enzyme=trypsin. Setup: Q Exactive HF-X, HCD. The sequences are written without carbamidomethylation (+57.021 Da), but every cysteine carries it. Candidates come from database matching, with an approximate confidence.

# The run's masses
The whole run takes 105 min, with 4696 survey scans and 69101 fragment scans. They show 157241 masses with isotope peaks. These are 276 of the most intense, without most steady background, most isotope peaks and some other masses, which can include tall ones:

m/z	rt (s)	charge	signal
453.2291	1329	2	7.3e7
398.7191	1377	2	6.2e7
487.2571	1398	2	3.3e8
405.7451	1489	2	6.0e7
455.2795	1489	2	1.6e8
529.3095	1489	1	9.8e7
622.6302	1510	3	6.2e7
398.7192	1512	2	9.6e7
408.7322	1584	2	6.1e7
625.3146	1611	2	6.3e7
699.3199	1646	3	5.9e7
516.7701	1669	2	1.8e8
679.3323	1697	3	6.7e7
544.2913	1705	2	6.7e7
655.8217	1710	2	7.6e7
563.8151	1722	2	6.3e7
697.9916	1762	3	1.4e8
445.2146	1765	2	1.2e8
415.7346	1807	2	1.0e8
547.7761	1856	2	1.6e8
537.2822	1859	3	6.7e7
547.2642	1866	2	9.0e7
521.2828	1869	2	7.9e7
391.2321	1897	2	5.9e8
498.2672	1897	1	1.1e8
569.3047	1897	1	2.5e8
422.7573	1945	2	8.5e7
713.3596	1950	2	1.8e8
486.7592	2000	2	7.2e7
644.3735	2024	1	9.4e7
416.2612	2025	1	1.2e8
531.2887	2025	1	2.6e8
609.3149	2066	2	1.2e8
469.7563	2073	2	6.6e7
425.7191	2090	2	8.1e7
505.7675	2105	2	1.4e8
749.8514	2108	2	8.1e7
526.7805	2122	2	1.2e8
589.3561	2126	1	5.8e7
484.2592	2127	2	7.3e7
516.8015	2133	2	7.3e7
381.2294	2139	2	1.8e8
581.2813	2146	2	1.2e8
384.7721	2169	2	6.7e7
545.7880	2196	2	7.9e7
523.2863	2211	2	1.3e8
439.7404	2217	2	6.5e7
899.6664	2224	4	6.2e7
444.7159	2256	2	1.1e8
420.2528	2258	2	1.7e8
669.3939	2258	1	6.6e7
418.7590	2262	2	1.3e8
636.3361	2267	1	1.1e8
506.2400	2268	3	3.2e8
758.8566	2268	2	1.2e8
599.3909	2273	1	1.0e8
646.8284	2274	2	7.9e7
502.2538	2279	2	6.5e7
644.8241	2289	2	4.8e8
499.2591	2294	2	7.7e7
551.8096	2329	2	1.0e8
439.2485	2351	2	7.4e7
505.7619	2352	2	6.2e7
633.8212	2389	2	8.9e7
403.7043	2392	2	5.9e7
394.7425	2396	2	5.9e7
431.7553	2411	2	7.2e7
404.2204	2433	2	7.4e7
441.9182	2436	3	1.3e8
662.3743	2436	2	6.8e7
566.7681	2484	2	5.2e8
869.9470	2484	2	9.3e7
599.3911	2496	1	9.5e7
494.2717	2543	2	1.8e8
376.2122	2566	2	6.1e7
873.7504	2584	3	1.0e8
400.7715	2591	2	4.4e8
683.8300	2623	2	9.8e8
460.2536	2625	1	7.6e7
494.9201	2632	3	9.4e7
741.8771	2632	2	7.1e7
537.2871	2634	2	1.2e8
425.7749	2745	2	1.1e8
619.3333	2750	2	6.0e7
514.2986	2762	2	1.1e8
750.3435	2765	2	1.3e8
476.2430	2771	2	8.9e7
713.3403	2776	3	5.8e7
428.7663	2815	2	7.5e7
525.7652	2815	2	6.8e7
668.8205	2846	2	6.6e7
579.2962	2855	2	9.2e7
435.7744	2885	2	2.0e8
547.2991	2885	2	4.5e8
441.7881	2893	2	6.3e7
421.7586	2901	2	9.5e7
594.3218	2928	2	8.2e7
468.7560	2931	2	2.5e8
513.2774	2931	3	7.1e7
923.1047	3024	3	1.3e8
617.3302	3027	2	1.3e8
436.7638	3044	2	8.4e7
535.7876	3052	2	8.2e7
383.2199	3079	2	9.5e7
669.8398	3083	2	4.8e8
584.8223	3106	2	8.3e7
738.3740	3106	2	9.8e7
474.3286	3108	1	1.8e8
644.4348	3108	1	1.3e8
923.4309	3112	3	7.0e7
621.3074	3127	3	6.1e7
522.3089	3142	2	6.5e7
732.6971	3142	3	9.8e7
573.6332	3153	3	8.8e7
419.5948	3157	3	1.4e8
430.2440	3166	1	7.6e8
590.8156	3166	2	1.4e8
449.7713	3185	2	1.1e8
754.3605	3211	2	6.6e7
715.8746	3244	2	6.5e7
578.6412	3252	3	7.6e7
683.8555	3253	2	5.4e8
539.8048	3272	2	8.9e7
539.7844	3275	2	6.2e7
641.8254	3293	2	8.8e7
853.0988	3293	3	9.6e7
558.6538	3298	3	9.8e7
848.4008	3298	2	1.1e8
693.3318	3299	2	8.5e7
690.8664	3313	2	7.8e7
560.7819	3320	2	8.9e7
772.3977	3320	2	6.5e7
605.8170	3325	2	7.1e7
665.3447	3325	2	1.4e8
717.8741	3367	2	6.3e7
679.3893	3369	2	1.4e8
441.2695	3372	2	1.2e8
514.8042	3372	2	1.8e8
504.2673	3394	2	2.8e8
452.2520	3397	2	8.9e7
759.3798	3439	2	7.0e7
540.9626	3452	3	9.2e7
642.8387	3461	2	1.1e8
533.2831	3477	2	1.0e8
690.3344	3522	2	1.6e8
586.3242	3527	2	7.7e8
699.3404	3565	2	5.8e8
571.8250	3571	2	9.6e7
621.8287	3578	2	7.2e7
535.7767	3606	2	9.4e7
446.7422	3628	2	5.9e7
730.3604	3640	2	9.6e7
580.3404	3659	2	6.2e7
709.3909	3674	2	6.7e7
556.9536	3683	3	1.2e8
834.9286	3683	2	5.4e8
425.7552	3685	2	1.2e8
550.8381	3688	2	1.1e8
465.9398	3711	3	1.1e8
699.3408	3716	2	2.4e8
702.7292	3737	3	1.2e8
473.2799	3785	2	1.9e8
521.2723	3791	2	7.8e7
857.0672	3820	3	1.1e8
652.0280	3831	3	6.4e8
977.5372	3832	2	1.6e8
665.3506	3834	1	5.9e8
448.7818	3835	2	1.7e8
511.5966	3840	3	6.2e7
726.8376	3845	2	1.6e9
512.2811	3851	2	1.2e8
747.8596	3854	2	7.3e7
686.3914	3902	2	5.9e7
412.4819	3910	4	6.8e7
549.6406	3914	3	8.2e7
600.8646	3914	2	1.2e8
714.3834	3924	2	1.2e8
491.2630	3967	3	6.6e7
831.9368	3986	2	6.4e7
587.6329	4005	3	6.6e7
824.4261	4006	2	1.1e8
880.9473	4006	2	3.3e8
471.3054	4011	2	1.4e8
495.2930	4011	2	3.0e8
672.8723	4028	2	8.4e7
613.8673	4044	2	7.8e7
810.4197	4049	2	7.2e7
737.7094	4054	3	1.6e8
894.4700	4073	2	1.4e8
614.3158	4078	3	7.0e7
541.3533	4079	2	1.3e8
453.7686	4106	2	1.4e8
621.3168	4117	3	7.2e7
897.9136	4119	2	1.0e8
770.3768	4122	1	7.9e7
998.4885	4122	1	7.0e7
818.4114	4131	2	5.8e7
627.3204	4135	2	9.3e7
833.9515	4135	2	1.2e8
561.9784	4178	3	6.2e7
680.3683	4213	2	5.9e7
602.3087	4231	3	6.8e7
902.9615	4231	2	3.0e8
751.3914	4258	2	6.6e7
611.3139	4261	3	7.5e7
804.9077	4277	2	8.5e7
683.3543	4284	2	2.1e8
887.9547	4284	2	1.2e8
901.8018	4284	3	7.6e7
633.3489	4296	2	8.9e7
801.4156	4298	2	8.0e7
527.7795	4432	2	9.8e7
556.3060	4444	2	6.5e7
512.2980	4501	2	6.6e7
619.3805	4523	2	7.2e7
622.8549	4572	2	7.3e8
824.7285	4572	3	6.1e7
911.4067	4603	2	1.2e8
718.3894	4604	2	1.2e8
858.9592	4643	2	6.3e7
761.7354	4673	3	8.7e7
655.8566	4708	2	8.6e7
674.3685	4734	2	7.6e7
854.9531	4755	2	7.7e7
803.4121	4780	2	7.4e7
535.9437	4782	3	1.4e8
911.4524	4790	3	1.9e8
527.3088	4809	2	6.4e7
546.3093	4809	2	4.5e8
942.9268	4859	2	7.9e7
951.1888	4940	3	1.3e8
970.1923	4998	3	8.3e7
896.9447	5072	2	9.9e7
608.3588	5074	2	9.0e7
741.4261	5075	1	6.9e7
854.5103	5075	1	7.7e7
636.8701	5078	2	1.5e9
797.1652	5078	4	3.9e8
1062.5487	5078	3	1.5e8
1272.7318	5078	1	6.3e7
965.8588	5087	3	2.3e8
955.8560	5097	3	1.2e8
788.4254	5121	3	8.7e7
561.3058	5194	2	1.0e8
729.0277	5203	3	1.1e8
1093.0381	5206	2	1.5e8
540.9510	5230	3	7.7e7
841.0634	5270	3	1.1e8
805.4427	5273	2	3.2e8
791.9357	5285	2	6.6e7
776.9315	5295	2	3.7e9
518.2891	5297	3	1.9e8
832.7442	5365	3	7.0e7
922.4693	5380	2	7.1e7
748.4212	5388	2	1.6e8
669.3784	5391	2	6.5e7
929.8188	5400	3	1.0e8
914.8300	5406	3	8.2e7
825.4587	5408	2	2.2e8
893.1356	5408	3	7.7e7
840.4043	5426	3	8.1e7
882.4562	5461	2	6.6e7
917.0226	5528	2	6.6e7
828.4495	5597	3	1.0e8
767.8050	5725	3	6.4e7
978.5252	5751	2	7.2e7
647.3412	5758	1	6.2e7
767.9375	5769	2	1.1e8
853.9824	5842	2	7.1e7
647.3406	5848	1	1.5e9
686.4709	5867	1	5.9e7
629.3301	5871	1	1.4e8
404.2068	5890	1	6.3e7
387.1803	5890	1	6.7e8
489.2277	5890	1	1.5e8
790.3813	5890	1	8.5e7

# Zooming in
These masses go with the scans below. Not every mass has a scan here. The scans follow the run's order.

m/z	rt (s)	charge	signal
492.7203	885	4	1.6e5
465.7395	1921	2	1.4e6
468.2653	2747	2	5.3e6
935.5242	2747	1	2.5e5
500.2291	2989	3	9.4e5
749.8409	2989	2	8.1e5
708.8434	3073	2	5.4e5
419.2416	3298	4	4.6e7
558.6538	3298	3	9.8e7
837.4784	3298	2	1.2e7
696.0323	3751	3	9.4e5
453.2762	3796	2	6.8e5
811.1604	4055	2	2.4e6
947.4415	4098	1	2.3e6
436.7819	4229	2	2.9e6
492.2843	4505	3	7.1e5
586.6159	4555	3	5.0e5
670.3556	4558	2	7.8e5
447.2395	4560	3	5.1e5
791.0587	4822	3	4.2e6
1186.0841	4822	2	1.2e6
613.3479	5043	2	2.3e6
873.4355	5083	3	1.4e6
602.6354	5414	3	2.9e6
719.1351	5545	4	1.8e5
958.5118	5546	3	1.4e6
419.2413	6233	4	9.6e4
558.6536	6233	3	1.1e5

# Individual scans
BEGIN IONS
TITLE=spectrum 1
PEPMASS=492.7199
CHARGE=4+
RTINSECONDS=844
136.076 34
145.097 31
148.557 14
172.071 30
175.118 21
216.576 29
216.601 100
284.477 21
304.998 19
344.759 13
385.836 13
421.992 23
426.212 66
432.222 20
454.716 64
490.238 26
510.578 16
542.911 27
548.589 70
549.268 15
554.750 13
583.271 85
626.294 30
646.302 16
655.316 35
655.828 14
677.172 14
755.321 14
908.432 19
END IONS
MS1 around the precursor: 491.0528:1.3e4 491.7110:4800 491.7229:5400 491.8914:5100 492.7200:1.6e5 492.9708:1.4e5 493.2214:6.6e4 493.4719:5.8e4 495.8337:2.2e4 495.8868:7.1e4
Putative peptide: no reliable match

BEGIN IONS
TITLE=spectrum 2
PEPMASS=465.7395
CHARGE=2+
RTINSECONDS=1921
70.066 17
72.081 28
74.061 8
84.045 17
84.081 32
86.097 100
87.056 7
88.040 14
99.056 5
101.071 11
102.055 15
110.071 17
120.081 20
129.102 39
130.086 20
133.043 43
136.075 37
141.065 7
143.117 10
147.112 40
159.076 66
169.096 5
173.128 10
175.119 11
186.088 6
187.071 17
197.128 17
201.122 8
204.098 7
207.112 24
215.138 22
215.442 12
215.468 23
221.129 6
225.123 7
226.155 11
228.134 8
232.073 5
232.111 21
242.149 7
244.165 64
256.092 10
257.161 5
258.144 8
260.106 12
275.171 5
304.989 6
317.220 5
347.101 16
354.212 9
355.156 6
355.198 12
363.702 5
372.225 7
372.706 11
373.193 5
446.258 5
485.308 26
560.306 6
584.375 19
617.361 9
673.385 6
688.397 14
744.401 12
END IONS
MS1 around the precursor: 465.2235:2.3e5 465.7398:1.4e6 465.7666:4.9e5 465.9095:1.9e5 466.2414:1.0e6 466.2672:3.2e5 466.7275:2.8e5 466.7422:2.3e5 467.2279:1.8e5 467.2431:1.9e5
Putative peptide: DACVIQPK, probability 99%
What each peak is: imm P at 70.066; imm V at 72.081; imm Q-NH3 at 84.045; imm K-NH3 at 84.081; imm L/I at 86.097; a1 at 88.040; imm Q at 101.071; y1-H2O at 129.102; y1-NH3 at 130.086; imm C(cam) at 133.043; y1 at 147.112; a2 at 159.076; b2 at 187.071; y2-H2O at 226.155; internal AC at 232.073; internal CV-CO at 232.111; internal IQ at 242.149; y2 at 244.165; internal CV at 260.106; b3 at 347.101; y3-H2O at 354.212; y3-NH3 at 355.198; y3 at 372.225; y6^2 at 372.706; y4 at 485.308; y5 at 584.375; y6 at 744.401

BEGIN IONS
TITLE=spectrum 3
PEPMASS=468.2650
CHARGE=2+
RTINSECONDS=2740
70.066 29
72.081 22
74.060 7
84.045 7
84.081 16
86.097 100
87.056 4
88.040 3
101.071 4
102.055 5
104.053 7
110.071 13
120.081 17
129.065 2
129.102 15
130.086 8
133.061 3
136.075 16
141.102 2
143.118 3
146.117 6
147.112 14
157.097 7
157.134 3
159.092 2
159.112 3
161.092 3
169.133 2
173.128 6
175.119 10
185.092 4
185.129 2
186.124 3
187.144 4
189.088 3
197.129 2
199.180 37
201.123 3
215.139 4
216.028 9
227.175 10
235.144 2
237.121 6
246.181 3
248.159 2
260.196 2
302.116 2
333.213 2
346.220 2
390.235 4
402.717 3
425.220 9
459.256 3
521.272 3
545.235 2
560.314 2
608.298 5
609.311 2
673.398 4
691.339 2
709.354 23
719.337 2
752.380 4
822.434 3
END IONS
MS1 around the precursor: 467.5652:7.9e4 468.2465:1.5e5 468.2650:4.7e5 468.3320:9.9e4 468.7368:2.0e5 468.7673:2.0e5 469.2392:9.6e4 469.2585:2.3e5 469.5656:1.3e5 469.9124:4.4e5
Putative peptide: LLTSMGSVK, probability 99%
What each peak is: imm V at 72.081; imm T at 74.060; imm K-NH3 at 84.081; imm L/I at 86.097; imm M at 104.053; y1-H2O at 129.102; y1-NH3 at 130.086; y1 at 147.112; internal TS-CO at 161.092; internal LT-CO at 187.144; internal TS at 189.088; internal LT-H2O at 197.129; a2 at 199.180; internal LT at 215.139; b2 at 227.175; y2 at 246.181; y3 at 333.213; y4 at 390.235; y8-H2O^2 at 402.717; precursor-H2O^2 at 459.256; y5 at 521.272; y6 at 608.298; y7-H2O at 691.339; y7 at 709.354; y8 at 822.434

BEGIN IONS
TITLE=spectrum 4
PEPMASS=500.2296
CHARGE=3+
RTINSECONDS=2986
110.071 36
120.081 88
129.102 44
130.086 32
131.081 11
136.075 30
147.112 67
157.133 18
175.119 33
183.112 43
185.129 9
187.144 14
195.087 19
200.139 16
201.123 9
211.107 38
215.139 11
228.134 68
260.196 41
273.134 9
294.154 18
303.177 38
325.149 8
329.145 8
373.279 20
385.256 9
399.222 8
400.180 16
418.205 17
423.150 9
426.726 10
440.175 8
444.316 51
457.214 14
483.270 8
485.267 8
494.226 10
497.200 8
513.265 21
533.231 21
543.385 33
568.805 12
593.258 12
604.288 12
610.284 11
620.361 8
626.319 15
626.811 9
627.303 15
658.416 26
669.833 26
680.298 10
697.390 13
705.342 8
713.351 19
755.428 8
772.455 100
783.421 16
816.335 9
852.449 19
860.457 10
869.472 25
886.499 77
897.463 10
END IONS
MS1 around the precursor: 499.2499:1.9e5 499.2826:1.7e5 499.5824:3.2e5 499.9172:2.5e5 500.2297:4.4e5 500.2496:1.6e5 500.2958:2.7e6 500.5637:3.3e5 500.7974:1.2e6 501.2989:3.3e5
Putative peptide: GHVYFTNFDDQR, probability 99%
What each peak is: imm H at 110.071; imm F at 120.081; imm Y at 136.075; y1 at 175.119; b2 at 195.087; b3 at 294.154; y2 at 303.177; y3 at 418.205; b4 at 457.214; precursor-H2O^3 at 494.226; y4 at 533.231; b5 at 604.288; y5 at 680.298; b6 at 705.342

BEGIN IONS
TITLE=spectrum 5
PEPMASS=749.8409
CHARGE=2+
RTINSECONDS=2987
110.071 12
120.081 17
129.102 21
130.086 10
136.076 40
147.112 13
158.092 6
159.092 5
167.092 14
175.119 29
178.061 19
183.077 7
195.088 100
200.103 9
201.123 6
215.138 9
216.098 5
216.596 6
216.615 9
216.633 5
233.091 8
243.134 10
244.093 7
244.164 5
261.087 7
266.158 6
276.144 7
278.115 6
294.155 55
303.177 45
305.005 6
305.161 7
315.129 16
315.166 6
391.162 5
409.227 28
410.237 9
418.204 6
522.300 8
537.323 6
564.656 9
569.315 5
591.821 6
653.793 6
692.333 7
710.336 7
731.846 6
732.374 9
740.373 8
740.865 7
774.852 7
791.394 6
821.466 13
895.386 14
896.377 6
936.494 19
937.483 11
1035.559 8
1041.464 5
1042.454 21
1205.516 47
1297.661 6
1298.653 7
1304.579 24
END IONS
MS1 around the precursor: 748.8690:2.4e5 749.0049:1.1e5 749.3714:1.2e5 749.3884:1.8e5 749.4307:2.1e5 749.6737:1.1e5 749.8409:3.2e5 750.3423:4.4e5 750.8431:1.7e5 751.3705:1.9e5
The same neutral mass as scan 4, at another charge and at about the same time. The peaks in common include that scan's b2, b3, y1, y2 and y3.
Putative peptide: GHVYFTNFDDQR, probability 99%
What each peak is: imm H at 110.071; imm F at 120.081; imm Y at 136.076; y1-NH3 at 158.092; a2 at 167.092; y1 at 175.119; b2 at 195.088; internal TN at 216.098; internal DQ at 244.093; a3 at 266.158; b3-H2O at 276.144; b3 at 294.155; y2 at 303.177; y3 at 418.204; y7 at 895.386; y8 at 1042.454; y9 at 1205.516; y10 at 1304.579

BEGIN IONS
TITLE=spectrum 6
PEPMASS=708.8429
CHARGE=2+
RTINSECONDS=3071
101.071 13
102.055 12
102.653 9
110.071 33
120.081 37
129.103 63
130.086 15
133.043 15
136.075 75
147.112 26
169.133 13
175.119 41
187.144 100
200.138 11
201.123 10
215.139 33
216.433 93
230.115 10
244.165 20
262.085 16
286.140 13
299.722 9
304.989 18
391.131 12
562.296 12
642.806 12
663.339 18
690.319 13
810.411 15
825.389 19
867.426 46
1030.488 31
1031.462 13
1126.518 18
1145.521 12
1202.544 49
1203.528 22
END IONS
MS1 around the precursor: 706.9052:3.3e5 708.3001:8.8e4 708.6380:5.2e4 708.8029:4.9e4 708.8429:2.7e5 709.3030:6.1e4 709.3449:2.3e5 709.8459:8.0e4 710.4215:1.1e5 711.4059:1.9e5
Putative peptide: TLGDYGFTSQTAR, probability 99%
What each peak is: imm Q at 101.071; imm F at 120.081; imm Y at 136.075; y1 at 175.119; a2 at 187.144; b2 at 215.139; internal QT at 230.115; a3 at 244.165; internal LGD at 286.140; y5 at 562.296; y6 at 663.339; y7 at 810.411; y8 at 867.426; y9 at 1030.488; y10 at 1145.521; y11 at 1202.544

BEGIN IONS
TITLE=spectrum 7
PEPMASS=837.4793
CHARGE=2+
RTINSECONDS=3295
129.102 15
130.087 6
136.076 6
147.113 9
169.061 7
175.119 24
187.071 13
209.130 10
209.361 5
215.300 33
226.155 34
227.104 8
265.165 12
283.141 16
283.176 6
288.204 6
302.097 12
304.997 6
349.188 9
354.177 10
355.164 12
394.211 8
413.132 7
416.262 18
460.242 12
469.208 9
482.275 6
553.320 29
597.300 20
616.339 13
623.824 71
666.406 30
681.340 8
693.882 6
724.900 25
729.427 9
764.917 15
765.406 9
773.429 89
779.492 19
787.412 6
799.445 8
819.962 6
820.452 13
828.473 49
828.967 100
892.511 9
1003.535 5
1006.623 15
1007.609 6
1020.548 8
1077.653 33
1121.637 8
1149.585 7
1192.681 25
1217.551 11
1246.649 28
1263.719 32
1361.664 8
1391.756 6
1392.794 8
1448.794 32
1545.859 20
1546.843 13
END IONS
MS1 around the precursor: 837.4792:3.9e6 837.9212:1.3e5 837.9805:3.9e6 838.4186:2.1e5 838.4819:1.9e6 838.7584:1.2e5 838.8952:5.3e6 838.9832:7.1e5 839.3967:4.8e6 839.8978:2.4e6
Putative peptide: KPGQADANLILHQLR, probability 99%
What each peak is: y1 at 175.119; internal AD at 187.071; b2-NH3 at 209.130; b2 at 226.155; b3-H2O at 265.165; internal PGQ at 283.141; b3 at 283.176; y2 at 288.204; internal PGQA at 354.177; b4-NH3 at 394.211; y3 at 416.262; internal PGQAD at 469.208; b5 at 482.275; y4 at 553.320; b6 at 597.300; y5 at 666.406; b13^2 at 693.882; y13^2 at 724.900; y14-NH3^2 at 764.917; y14^2 at 773.429; y6 at 779.492; precursor-H2O^2 at 828.473; precursor-NH3^2 at 828.967; y8 at 1006.623; y9 at 1077.653; b11 at 1121.637; y10 at 1192.681; y11 at 1263.719; y12 at 1391.756; y13 at 1448.794; y14 at 1545.859

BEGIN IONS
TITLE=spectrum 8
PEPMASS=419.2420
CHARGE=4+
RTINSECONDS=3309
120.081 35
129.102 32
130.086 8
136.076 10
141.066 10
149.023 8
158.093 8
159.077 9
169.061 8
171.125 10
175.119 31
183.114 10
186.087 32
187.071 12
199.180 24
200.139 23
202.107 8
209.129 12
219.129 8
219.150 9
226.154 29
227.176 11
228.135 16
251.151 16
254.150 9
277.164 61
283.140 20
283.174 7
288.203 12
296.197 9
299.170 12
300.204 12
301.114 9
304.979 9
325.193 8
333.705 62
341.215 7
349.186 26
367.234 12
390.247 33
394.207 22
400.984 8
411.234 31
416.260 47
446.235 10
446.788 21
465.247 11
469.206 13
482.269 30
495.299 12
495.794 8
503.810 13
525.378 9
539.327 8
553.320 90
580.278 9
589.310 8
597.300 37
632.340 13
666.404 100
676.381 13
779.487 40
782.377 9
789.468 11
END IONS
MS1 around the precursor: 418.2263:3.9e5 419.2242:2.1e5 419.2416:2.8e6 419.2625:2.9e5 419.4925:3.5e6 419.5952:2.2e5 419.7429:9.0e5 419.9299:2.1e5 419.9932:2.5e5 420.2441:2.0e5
The same neutral mass as scan 7, at another charge and at about the same time. Recurring here: that scan's b5, b6, y1, y2, y3, y4, y5 and y6.
Putative peptide: KPGQADANLILHQLR, probability 99%
What each peak is: y1-NH3 at 158.093; internal AD-CO at 159.077; y1 at 175.119; internal GQ at 186.087; internal AD at 187.071; internal LI-CO at 199.180; internal NL-CO at 200.139; b2-NH3 at 209.129; b2 at 226.154; internal LI at 227.176; internal NL at 228.135; internal LH at 251.151; y4^2 at 277.164; internal PGQ at 283.140; b3 at 283.174; y2 at 288.203; internal ANL at 299.170; internal DAN at 301.114; y5-NH3^2 at 325.193; y5^2 at 333.705; internal NLI at 341.215; y6^2 at 390.247; b4-NH3 at 394.207; b4 at 411.234; y3 at 416.260; y7^2 at 446.788; b5-NH3 at 465.247; internal PGQAD at 469.206; b5 at 482.269; y8-NH3^2 at 495.299; y8^2 at 503.810; y9^2 at 539.327; y4 at 553.320; b6 at 597.300; y5 at 666.404; y6 at 779.487; b8 at 782.377

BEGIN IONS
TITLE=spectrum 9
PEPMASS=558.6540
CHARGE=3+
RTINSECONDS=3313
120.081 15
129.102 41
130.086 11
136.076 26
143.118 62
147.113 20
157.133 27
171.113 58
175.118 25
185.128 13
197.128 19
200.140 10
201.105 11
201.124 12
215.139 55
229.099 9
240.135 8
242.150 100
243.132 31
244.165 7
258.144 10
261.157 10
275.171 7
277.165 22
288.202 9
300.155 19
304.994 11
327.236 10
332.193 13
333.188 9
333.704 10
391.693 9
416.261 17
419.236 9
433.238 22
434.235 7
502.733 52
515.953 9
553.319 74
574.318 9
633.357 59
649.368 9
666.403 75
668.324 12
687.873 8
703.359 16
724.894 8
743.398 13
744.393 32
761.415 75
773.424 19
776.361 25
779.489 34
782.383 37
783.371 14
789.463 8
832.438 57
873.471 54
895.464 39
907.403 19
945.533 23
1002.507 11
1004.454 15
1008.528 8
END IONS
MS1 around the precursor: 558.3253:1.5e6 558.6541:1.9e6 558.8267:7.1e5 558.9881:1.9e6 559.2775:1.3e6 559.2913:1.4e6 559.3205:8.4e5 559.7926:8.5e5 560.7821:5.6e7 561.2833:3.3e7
Same neutral mass as scan 8, at another charge and at about the same time. Recurring here: scan 8's y1, y2, y3, y4, y4^2, y5, y5^2 and y6.
Putative peptide: KPGQADANLILHQLR, probability 99%
What each peak is: y1 at 175.118; y4^2 at 277.165; y2 at 288.202; y5^2 at 333.704; b8^2 at 391.693; y3 at 416.261; y14^3 at 515.953; y4 at 553.319; y5-NH3 at 649.368; y5 at 666.403; b7 at 668.324; y12-NH3^2 at 687.873; y13^2 at 724.894; y14^2 at 773.424; y6 at 779.489; b8 at 782.383; b9 at 895.464; b10 at 1008.528

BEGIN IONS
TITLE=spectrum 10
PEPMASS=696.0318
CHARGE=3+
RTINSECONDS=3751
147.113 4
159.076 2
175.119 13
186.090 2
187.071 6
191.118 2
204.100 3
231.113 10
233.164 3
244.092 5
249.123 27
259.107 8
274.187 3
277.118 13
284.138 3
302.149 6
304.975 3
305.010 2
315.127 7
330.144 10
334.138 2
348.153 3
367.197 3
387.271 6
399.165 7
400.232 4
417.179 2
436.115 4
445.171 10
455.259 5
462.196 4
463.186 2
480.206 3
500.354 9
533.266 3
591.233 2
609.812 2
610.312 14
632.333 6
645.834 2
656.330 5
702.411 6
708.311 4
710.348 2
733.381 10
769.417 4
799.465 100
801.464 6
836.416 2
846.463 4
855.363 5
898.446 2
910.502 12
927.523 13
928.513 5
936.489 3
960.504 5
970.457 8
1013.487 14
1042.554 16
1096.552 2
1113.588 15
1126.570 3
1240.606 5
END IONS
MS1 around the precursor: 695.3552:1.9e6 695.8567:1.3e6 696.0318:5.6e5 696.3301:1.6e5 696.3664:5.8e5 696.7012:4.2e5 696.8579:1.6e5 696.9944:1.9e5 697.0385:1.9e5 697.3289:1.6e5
Putative peptide: no confident match

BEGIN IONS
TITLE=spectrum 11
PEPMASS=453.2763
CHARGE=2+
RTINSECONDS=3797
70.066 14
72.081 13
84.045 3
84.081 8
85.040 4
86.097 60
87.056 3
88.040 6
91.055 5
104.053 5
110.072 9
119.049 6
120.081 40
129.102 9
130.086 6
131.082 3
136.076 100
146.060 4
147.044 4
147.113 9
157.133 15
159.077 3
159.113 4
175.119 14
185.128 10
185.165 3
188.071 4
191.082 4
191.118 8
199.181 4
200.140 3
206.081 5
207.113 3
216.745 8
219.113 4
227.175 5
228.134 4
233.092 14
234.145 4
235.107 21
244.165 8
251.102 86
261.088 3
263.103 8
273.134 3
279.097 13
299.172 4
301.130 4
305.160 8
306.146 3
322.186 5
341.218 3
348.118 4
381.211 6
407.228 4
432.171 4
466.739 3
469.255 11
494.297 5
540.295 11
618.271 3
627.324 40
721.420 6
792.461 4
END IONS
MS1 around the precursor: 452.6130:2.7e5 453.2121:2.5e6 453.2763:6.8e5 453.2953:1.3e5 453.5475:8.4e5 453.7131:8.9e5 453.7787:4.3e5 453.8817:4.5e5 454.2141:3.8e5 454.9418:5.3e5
Putative peptide: LANILFSK, probability 99%
What each peak is: imm K-NH3 at 84.081; imm L/I at 86.097; imm N at 87.056; imm F at 120.081; y1-H2O at 129.102; y1-NH3 at 130.086; y1 at 147.113; a2 at 157.133; b2 at 185.128; y2 at 234.145; b3 at 299.172; internal NIL at 341.218; y3 at 381.211; y4 at 494.297; y6 at 721.420; y7 at 792.461

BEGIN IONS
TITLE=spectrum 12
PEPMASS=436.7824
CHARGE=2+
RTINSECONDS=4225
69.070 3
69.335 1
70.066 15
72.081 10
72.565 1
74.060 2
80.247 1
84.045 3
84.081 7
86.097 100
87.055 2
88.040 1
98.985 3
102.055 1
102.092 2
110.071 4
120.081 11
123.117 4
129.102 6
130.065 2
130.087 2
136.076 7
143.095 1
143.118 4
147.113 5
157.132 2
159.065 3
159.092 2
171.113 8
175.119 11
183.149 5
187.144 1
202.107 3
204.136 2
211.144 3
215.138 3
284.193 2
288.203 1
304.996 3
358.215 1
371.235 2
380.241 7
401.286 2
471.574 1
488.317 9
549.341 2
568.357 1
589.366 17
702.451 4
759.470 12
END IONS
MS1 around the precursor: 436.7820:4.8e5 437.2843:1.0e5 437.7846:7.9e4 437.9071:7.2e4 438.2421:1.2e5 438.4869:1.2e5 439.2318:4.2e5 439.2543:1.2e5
Putative peptide: LGLTSLIR, probability 99%
What each peak is: imm T at 74.060; imm L/I at 86.097; a2 at 143.118; b2 at 171.113; y1 at 175.119; internal LT-CO at 187.144; internal LT at 215.138; b3 at 284.193; y2 at 288.203; y7-H2O^2 at 371.235; y7^2 at 380.241; y3 at 401.286; y4 at 488.317; y5 at 589.366; y6 at 702.451; y7 at 759.470

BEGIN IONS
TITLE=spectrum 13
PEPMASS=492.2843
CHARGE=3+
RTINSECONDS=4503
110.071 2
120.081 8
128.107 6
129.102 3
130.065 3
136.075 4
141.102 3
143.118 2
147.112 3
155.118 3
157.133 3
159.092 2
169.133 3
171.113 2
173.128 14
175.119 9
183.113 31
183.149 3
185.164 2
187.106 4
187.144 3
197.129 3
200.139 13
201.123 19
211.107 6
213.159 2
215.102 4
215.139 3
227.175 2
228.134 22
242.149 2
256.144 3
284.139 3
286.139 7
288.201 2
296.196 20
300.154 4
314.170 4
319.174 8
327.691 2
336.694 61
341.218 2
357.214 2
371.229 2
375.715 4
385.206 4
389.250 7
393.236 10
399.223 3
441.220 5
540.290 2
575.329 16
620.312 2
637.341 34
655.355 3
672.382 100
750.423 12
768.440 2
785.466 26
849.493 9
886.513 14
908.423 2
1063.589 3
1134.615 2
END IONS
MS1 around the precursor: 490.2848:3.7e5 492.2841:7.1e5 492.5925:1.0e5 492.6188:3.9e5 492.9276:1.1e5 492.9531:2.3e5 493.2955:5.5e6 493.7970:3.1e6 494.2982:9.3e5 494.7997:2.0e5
Putative peptide: LNIADVVLPVHER, probability 99%
What each peak is: imm H at 110.071; internal PV-CO at 169.133; y1 at 175.119; internal VL-CO at 185.164; internal DV-CO at 187.106; internal PV at 197.129; a2 at 200.139; b2-NH3 at 211.107; internal VL at 213.159; internal DV at 215.102; b2 at 228.134; internal ADV at 286.139; internal IAD at 300.154; internal DVV at 314.170; y5^2 at 319.174; b3 at 341.218; y6^2 at 375.715; internal ADVV at 385.206; internal IADV at 399.223; y3 at 441.220; y4 at 540.290; y5-NH3 at 620.312; y5 at 637.341; y6 at 750.423; y7 at 849.493; y9 at 1063.589; y10 at 1134.615

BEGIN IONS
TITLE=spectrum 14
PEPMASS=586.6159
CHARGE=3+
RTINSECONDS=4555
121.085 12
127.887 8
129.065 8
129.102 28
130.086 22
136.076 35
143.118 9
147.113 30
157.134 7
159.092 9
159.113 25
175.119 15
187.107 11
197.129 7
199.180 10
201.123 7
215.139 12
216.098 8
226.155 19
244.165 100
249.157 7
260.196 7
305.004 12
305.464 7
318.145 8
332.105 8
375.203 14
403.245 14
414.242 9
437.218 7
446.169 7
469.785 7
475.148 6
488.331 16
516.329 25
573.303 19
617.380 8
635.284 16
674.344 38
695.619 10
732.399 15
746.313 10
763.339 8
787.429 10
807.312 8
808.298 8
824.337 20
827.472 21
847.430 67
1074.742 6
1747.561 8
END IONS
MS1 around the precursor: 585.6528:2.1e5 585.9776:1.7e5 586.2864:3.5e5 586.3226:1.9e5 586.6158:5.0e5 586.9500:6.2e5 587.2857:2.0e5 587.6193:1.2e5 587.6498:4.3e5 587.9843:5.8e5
Putative peptide: RVFITDDFQEMMPK as its M+1 isotope, probability 80%; else RVFITDDFQ[+0.9840]EMMPK, probability 5%
What each peak is (first sequence): y1-H2O at 129.102; y1-NH3 at 130.086; y1 at 147.113; internal IT-H2O at 197.129; internal IT at 215.139; y2-H2O at 226.155; y2 at 244.165; y5^2 at 318.145; internal TDD at 332.105; y3 at 375.203; b3 at 403.245; a4 at 488.331; b4 at 516.329; b5 at 617.380; y5 at 635.284; b6 at 732.399; y6-NH3 at 746.313; y6 at 763.339; b7 at 847.430

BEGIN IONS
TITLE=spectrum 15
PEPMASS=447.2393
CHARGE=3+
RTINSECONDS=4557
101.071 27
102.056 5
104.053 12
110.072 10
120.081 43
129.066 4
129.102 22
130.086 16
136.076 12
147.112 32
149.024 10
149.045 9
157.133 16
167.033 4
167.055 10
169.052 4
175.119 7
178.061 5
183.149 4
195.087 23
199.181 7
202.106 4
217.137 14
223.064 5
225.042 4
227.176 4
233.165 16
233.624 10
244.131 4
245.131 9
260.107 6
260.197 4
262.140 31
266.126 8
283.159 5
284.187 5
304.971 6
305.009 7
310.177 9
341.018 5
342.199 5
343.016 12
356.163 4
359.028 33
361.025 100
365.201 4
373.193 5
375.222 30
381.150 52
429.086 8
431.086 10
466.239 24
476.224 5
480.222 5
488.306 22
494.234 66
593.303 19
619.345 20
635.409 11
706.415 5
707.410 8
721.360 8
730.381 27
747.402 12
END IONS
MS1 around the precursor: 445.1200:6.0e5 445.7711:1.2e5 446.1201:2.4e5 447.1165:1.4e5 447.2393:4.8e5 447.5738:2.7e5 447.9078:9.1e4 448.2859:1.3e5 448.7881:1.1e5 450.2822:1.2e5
Putative peptide: GHADIVQMLLDK, probability 99%
What each peak is: imm Q at 101.071; imm M at 104.053; imm H at 110.072; y1-H2O at 129.102; y1-NH3 at 130.086; y1 at 147.112; b2 at 195.087; internal LL-CO at 199.181; internal ML-CO at 217.137; internal LL at 227.176; y2-H2O at 244.131; internal ML at 245.131; internal QM at 260.107; y2 at 262.140; b3 at 266.126; y5^2 at 310.177; internal LLD at 342.199; y6-H2O^2 at 365.201; y3 at 375.222; b4 at 381.150; a5 at 466.239; b5-H2O at 476.224; y4 at 488.306; b5 at 494.234; b6 at 593.303; y5 at 619.345; b7 at 721.360; y6-NH3 at 730.381; y6 at 747.402

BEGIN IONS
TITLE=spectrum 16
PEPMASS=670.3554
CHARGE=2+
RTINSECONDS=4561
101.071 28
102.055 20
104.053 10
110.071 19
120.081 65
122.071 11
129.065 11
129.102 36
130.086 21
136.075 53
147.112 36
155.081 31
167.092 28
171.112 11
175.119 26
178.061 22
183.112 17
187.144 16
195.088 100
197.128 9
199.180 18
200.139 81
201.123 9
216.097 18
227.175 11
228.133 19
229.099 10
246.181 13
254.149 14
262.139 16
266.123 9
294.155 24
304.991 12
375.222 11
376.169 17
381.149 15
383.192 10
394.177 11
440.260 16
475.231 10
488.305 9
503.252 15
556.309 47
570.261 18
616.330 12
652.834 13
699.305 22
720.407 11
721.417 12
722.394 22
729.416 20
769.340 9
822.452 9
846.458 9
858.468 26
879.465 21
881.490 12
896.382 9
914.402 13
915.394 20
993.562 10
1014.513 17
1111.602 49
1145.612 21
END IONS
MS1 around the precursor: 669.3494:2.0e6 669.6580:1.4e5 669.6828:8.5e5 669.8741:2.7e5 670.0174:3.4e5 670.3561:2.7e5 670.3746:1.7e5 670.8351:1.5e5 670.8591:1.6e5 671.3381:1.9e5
Same neutral mass as scan 15, in a different charge state and at about the same time. Shared peaks include scan 15's b2, b3, b4, y1, y2, y3 and y4.
Putative peptide: GHADIVQMLLDK, probability 99%
What each peak is: imm Q at 101.071; imm M at 104.053; imm H at 110.071; y1-H2O at 129.102; y1-NH3 at 130.086; y1 at 147.112; a2 at 167.092; b2 at 195.088; y2 at 262.139; b3 at 266.123; y3 at 375.222; b4 at 381.149; y4 at 488.305; y10 at 1145.612

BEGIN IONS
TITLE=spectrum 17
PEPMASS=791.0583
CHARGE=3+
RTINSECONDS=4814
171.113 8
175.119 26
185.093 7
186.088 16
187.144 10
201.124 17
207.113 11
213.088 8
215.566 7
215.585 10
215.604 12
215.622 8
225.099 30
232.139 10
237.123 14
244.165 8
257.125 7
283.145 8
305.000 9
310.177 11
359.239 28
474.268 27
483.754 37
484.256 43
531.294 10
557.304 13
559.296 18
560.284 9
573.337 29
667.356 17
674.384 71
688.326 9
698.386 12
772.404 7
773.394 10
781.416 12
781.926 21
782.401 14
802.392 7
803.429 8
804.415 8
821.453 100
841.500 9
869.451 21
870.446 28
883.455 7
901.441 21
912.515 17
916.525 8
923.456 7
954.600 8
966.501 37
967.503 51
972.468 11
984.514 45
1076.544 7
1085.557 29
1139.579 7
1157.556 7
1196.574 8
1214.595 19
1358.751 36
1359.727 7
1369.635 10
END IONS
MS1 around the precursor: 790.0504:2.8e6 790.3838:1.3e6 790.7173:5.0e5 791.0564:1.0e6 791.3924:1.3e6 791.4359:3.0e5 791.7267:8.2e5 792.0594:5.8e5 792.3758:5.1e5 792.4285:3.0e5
Putative peptide: AYGPGLEGGVAGQETYFTVDALR, probability 99%
What each peak is: internal GL at 171.113; y1 at 175.119; internal GQ at 186.088; internal TV at 201.124; a2 at 207.113; internal AGQ at 257.125; y3 at 359.239; y4 at 474.268; y8-H2O^2 at 483.754; y8-NH3^2 at 484.256; a6 at 531.294; b6 at 559.296; y5 at 573.337; y6 at 674.384; b7 at 688.326; y7-H2O at 803.429; y7-NH3 at 804.415; y7 at 821.453; b10 at 901.441; y8-H2O at 966.501; y8-NH3 at 967.503; b11 at 972.468; y8 at 984.514; y9 at 1085.557; b13 at 1157.556; y10-H2O at 1196.574; y10 at 1214.595; b15-H2O at 1369.635

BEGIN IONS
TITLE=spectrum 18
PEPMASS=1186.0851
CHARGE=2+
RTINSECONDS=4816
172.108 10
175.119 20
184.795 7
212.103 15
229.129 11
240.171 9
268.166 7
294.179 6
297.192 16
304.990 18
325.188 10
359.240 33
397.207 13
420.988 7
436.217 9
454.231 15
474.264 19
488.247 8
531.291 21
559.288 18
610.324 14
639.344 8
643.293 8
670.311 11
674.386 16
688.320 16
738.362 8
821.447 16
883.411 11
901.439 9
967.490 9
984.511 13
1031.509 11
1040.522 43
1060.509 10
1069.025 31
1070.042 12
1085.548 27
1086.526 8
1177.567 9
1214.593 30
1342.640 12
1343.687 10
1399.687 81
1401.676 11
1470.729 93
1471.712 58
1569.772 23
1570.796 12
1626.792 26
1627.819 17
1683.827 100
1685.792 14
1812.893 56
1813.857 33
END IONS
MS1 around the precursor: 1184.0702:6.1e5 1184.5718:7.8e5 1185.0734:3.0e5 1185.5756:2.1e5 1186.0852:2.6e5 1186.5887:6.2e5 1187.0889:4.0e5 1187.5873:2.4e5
Same neutral mass as scan 17, at another charge and at about the same time. The peaks in common include scan 17's y1, y3, y4, y6, y7, y8, y9 and y10.
Putative peptide: AYGPGLEGGVAGQETYFTVDALR, probability 99%
What each peak is: y1 at 175.119; internal GPG at 212.103; internal PGL at 268.166; internal GPGL at 325.188; y3 at 359.240; internal PGLE at 397.207; internal PGLEG at 454.231; y4 at 474.264; a6 at 531.291; b6 at 559.288; b7-H2O at 670.311; y6 at 674.386; b7 at 688.320; y7 at 821.447; b10 at 901.439; y8-NH3 at 967.490; y8 at 984.511; y20-H2O^2 at 1031.509; y20^2 at 1040.522; y21-NH3^2 at 1060.509; y21^2 at 1069.025; y9 at 1085.548; precursor-NH3^2 at 1177.567; y10 at 1214.593; y11 at 1342.640; y12 at 1399.687; y13 at 1470.729; y14 at 1569.772; y15 at 1626.792; y16 at 1683.827; y17 at 1812.893

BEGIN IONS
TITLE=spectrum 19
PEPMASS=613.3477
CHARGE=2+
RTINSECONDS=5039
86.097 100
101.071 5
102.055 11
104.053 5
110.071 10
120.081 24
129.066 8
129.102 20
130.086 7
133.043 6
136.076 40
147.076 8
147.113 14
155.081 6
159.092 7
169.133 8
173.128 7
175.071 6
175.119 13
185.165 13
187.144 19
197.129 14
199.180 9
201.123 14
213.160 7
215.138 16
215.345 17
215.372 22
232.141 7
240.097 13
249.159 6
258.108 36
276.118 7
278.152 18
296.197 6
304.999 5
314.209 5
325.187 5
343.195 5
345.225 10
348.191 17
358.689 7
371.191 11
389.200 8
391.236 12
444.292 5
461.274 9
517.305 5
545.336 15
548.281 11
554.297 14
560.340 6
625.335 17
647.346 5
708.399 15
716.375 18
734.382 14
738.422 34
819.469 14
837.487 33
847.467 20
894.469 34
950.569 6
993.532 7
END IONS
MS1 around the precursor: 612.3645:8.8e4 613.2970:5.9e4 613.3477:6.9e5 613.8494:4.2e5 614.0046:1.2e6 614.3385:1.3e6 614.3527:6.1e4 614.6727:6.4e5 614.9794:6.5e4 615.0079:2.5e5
Putative peptide: SSTLVLAYLMK, probability 99%
What each peak is: imm L/I at 86.097; imm M at 104.053; y1-H2O at 129.102; y1-NH3 at 130.086; imm Y at 136.076; a2 at 147.076; y1 at 147.113; b2 at 175.071; internal LV-CO at 185.165; internal TL-CO at 187.144; internal TL-H2O at 197.129; internal LV at 213.160; internal TL at 215.138; b3-H2O at 258.108; b3 at 276.118; y2 at 278.152; internal LAY at 348.191; b4-H2O at 371.191; b4 at 389.200; y3 at 391.236; internal LAYL at 461.274; y9-H2O^2 at 517.305; y4 at 554.297; y5 at 625.335; y6 at 738.422; y7 at 837.487; y8 at 950.569

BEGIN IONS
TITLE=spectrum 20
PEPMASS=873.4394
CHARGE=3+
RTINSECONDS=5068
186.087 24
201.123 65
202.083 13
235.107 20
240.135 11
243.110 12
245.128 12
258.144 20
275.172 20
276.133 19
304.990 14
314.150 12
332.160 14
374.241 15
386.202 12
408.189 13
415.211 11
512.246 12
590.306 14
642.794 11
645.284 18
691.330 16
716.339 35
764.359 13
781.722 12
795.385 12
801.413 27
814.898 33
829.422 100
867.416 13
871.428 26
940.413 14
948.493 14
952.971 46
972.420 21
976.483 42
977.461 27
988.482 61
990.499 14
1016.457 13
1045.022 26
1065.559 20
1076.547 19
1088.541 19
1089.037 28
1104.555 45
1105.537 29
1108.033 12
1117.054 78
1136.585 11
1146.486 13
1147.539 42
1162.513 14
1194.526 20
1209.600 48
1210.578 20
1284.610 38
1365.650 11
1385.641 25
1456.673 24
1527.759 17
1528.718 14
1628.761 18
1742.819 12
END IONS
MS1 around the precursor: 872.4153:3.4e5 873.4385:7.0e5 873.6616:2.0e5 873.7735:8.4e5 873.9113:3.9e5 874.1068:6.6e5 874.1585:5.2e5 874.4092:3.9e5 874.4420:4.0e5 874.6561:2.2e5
Putative peptide: SLGQGSLAYLTAATHGLEEESENIK, probability 99%
What each peak is: internal GQ at 186.087; b2 at 201.123; internal AY at 235.107; b3-H2O at 240.135; internal GQG at 243.110; b3 at 258.144; y3 at 374.241; b4 at 386.202; b6-H2O at 512.246; y5 at 590.306; y11^2 at 642.794; y14^2 at 764.359; y15^2 at 814.898; precursor-H2O^3 at 867.416; y16^2 at 871.428; y17^2 at 952.971; y8 at 977.461; y18^2 at 988.482; y19^2 at 1045.022; y20^2 at 1088.541; y20^2 M+1 at 1089.037; y21-H2O^2 at 1108.033; y21^2 at 1117.054; y10 at 1147.539; y23^2 at 1209.600; y11 at 1284.610; y12 at 1385.641; y13 at 1456.673; y14 at 1527.759; y15 at 1628.761

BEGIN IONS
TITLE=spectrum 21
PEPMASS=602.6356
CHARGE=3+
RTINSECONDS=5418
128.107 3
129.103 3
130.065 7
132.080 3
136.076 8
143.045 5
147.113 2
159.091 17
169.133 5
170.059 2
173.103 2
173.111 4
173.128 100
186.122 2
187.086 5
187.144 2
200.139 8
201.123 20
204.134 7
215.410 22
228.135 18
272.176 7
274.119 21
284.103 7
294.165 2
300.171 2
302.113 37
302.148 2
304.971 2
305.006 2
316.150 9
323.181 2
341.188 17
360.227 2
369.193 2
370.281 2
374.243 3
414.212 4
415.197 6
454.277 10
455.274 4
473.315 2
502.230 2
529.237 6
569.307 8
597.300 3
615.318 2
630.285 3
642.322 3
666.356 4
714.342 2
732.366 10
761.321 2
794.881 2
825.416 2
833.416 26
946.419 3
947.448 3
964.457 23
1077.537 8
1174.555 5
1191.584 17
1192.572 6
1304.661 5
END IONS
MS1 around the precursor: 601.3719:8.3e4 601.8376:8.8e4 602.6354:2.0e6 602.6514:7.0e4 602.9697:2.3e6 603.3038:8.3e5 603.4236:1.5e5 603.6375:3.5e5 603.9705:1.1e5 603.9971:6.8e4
Putative peptide: SLDWINLMTYDLHGK, probability 99%
What each peak is: y1-H2O at 129.103; imm Y at 136.076; y1 at 147.113; imm W at 159.091; a2 at 173.128; y2-H2O at 186.122; internal IN-CO at 200.139; b2 at 201.123; y2 at 204.134; internal IN at 228.135; internal WI-CO at 272.176; internal DW-CO at 274.119; internal WI at 300.171; internal DW at 302.113; b3 at 316.150; y3-H2O at 323.181; internal WIN at 414.212; internal LDW at 415.197; y4 at 454.277; b4 at 502.230; internal DWIN at 529.237; y5 at 569.307; b5-H2O at 597.300; b5 at 615.318; y6 at 732.366; y13-NH3^2 at 794.881; b7-NH3 at 825.416; y7 at 833.416; y8 at 964.457; y9 at 1077.537; y10-NH3 at 1174.555; y10 at 1191.584; y11 at 1304.661

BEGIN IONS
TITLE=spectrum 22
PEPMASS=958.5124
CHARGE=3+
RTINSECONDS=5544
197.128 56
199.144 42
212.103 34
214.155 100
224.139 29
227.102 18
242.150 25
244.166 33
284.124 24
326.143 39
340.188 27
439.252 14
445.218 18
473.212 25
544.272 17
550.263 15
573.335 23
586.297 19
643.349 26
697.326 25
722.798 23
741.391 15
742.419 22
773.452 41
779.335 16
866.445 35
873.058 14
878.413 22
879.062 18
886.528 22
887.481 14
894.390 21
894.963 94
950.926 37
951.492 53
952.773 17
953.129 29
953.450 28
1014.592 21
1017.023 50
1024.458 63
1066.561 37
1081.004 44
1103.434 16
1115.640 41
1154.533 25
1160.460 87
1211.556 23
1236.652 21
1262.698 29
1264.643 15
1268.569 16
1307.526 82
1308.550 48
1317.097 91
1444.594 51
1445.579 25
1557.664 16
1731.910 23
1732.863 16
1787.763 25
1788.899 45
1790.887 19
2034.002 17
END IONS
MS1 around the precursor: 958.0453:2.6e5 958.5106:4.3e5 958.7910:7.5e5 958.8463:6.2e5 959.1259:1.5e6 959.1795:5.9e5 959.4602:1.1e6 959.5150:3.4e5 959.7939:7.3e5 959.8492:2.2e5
Putative peptide: VVFGPELVMLGPDEQFTQLSLSGGKPK, probability 99%
What each peak is: b2 at 199.144; y2 at 244.166; internal GPE at 284.124; internal PEL at 340.188; internal PELV at 439.252; y6 at 573.335; b7 at 742.419; y8 at 773.452; y16^2 at 866.445; y9 at 886.528; y17^2 at 894.963; y18^2 at 951.492; y10 at 1014.592; y19^2 at 1017.023; y20^2 at 1066.561; y11 at 1115.640; y12 at 1262.698; y24^2 at 1264.643; y16 at 1731.910; y17 at 1788.899

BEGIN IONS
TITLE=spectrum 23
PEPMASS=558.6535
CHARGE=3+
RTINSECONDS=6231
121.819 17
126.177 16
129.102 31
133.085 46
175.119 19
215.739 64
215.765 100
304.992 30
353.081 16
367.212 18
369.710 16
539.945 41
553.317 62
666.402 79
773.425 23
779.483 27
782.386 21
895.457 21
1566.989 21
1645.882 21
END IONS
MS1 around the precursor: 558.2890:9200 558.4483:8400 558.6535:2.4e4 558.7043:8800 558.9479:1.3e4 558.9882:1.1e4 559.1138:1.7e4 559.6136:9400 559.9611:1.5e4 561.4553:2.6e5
Same neutral mass as scan 8, in a different charge state, but 49 min later. Recurring here: that scan's b8, y1, y4, y5 and y6.
Putative peptide: KPGQADANLILHQLR, probability 90%
What each peak is: b3-H2O^2 at 133.085; y1 at 175.119; y4 at 553.317; y5 at 666.402; y14^2 at 773.425; y6 at 779.483; b8 at 782.386; b9 at 895.457

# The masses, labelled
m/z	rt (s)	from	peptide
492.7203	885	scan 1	not assigned
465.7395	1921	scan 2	DACVIQPK
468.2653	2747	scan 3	LLTSMGSVK
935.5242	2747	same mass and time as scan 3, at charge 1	LLTSMGSVK
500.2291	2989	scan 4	GHVYFTNFDDQR
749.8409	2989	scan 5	GHVYFTNFDDQR
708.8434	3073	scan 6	TLGDYGFTSQTAR
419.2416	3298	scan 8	KPGQADANLILHQLR
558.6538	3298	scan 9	KPGQADANLILHQLR
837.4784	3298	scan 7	KPGQADANLILHQLR
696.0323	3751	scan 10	not assigned
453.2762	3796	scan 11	LANILFSK
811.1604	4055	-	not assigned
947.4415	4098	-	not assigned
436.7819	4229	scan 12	LGLTSLIR
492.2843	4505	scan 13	LNIADVVLPVHER
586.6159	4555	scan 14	RVFITDDFQEMMPK as its M+1 isotope (uncertain)
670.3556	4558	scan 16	GHADIVQMLLDK
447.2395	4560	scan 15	GHADIVQMLLDK
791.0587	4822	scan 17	AYGPGLEGGVAGQETYFTVDALR
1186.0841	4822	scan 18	AYGPGLEGGVAGQETYFTVDALR
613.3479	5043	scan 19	SSTLVLAYLMK
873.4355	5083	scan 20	SLGQGSLAYLTAATHGLEEESENIK
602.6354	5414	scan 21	SLDWINLMTYDLHGK
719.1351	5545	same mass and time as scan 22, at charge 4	VVFGPELVMLGPDEQFTQLSLSGGKPK
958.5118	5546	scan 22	VVFGPELVMLGPDEQFTQLSLSGGKPK
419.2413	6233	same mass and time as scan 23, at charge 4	KPGQADANLILHQLR
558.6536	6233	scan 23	KPGQADANLILHQLR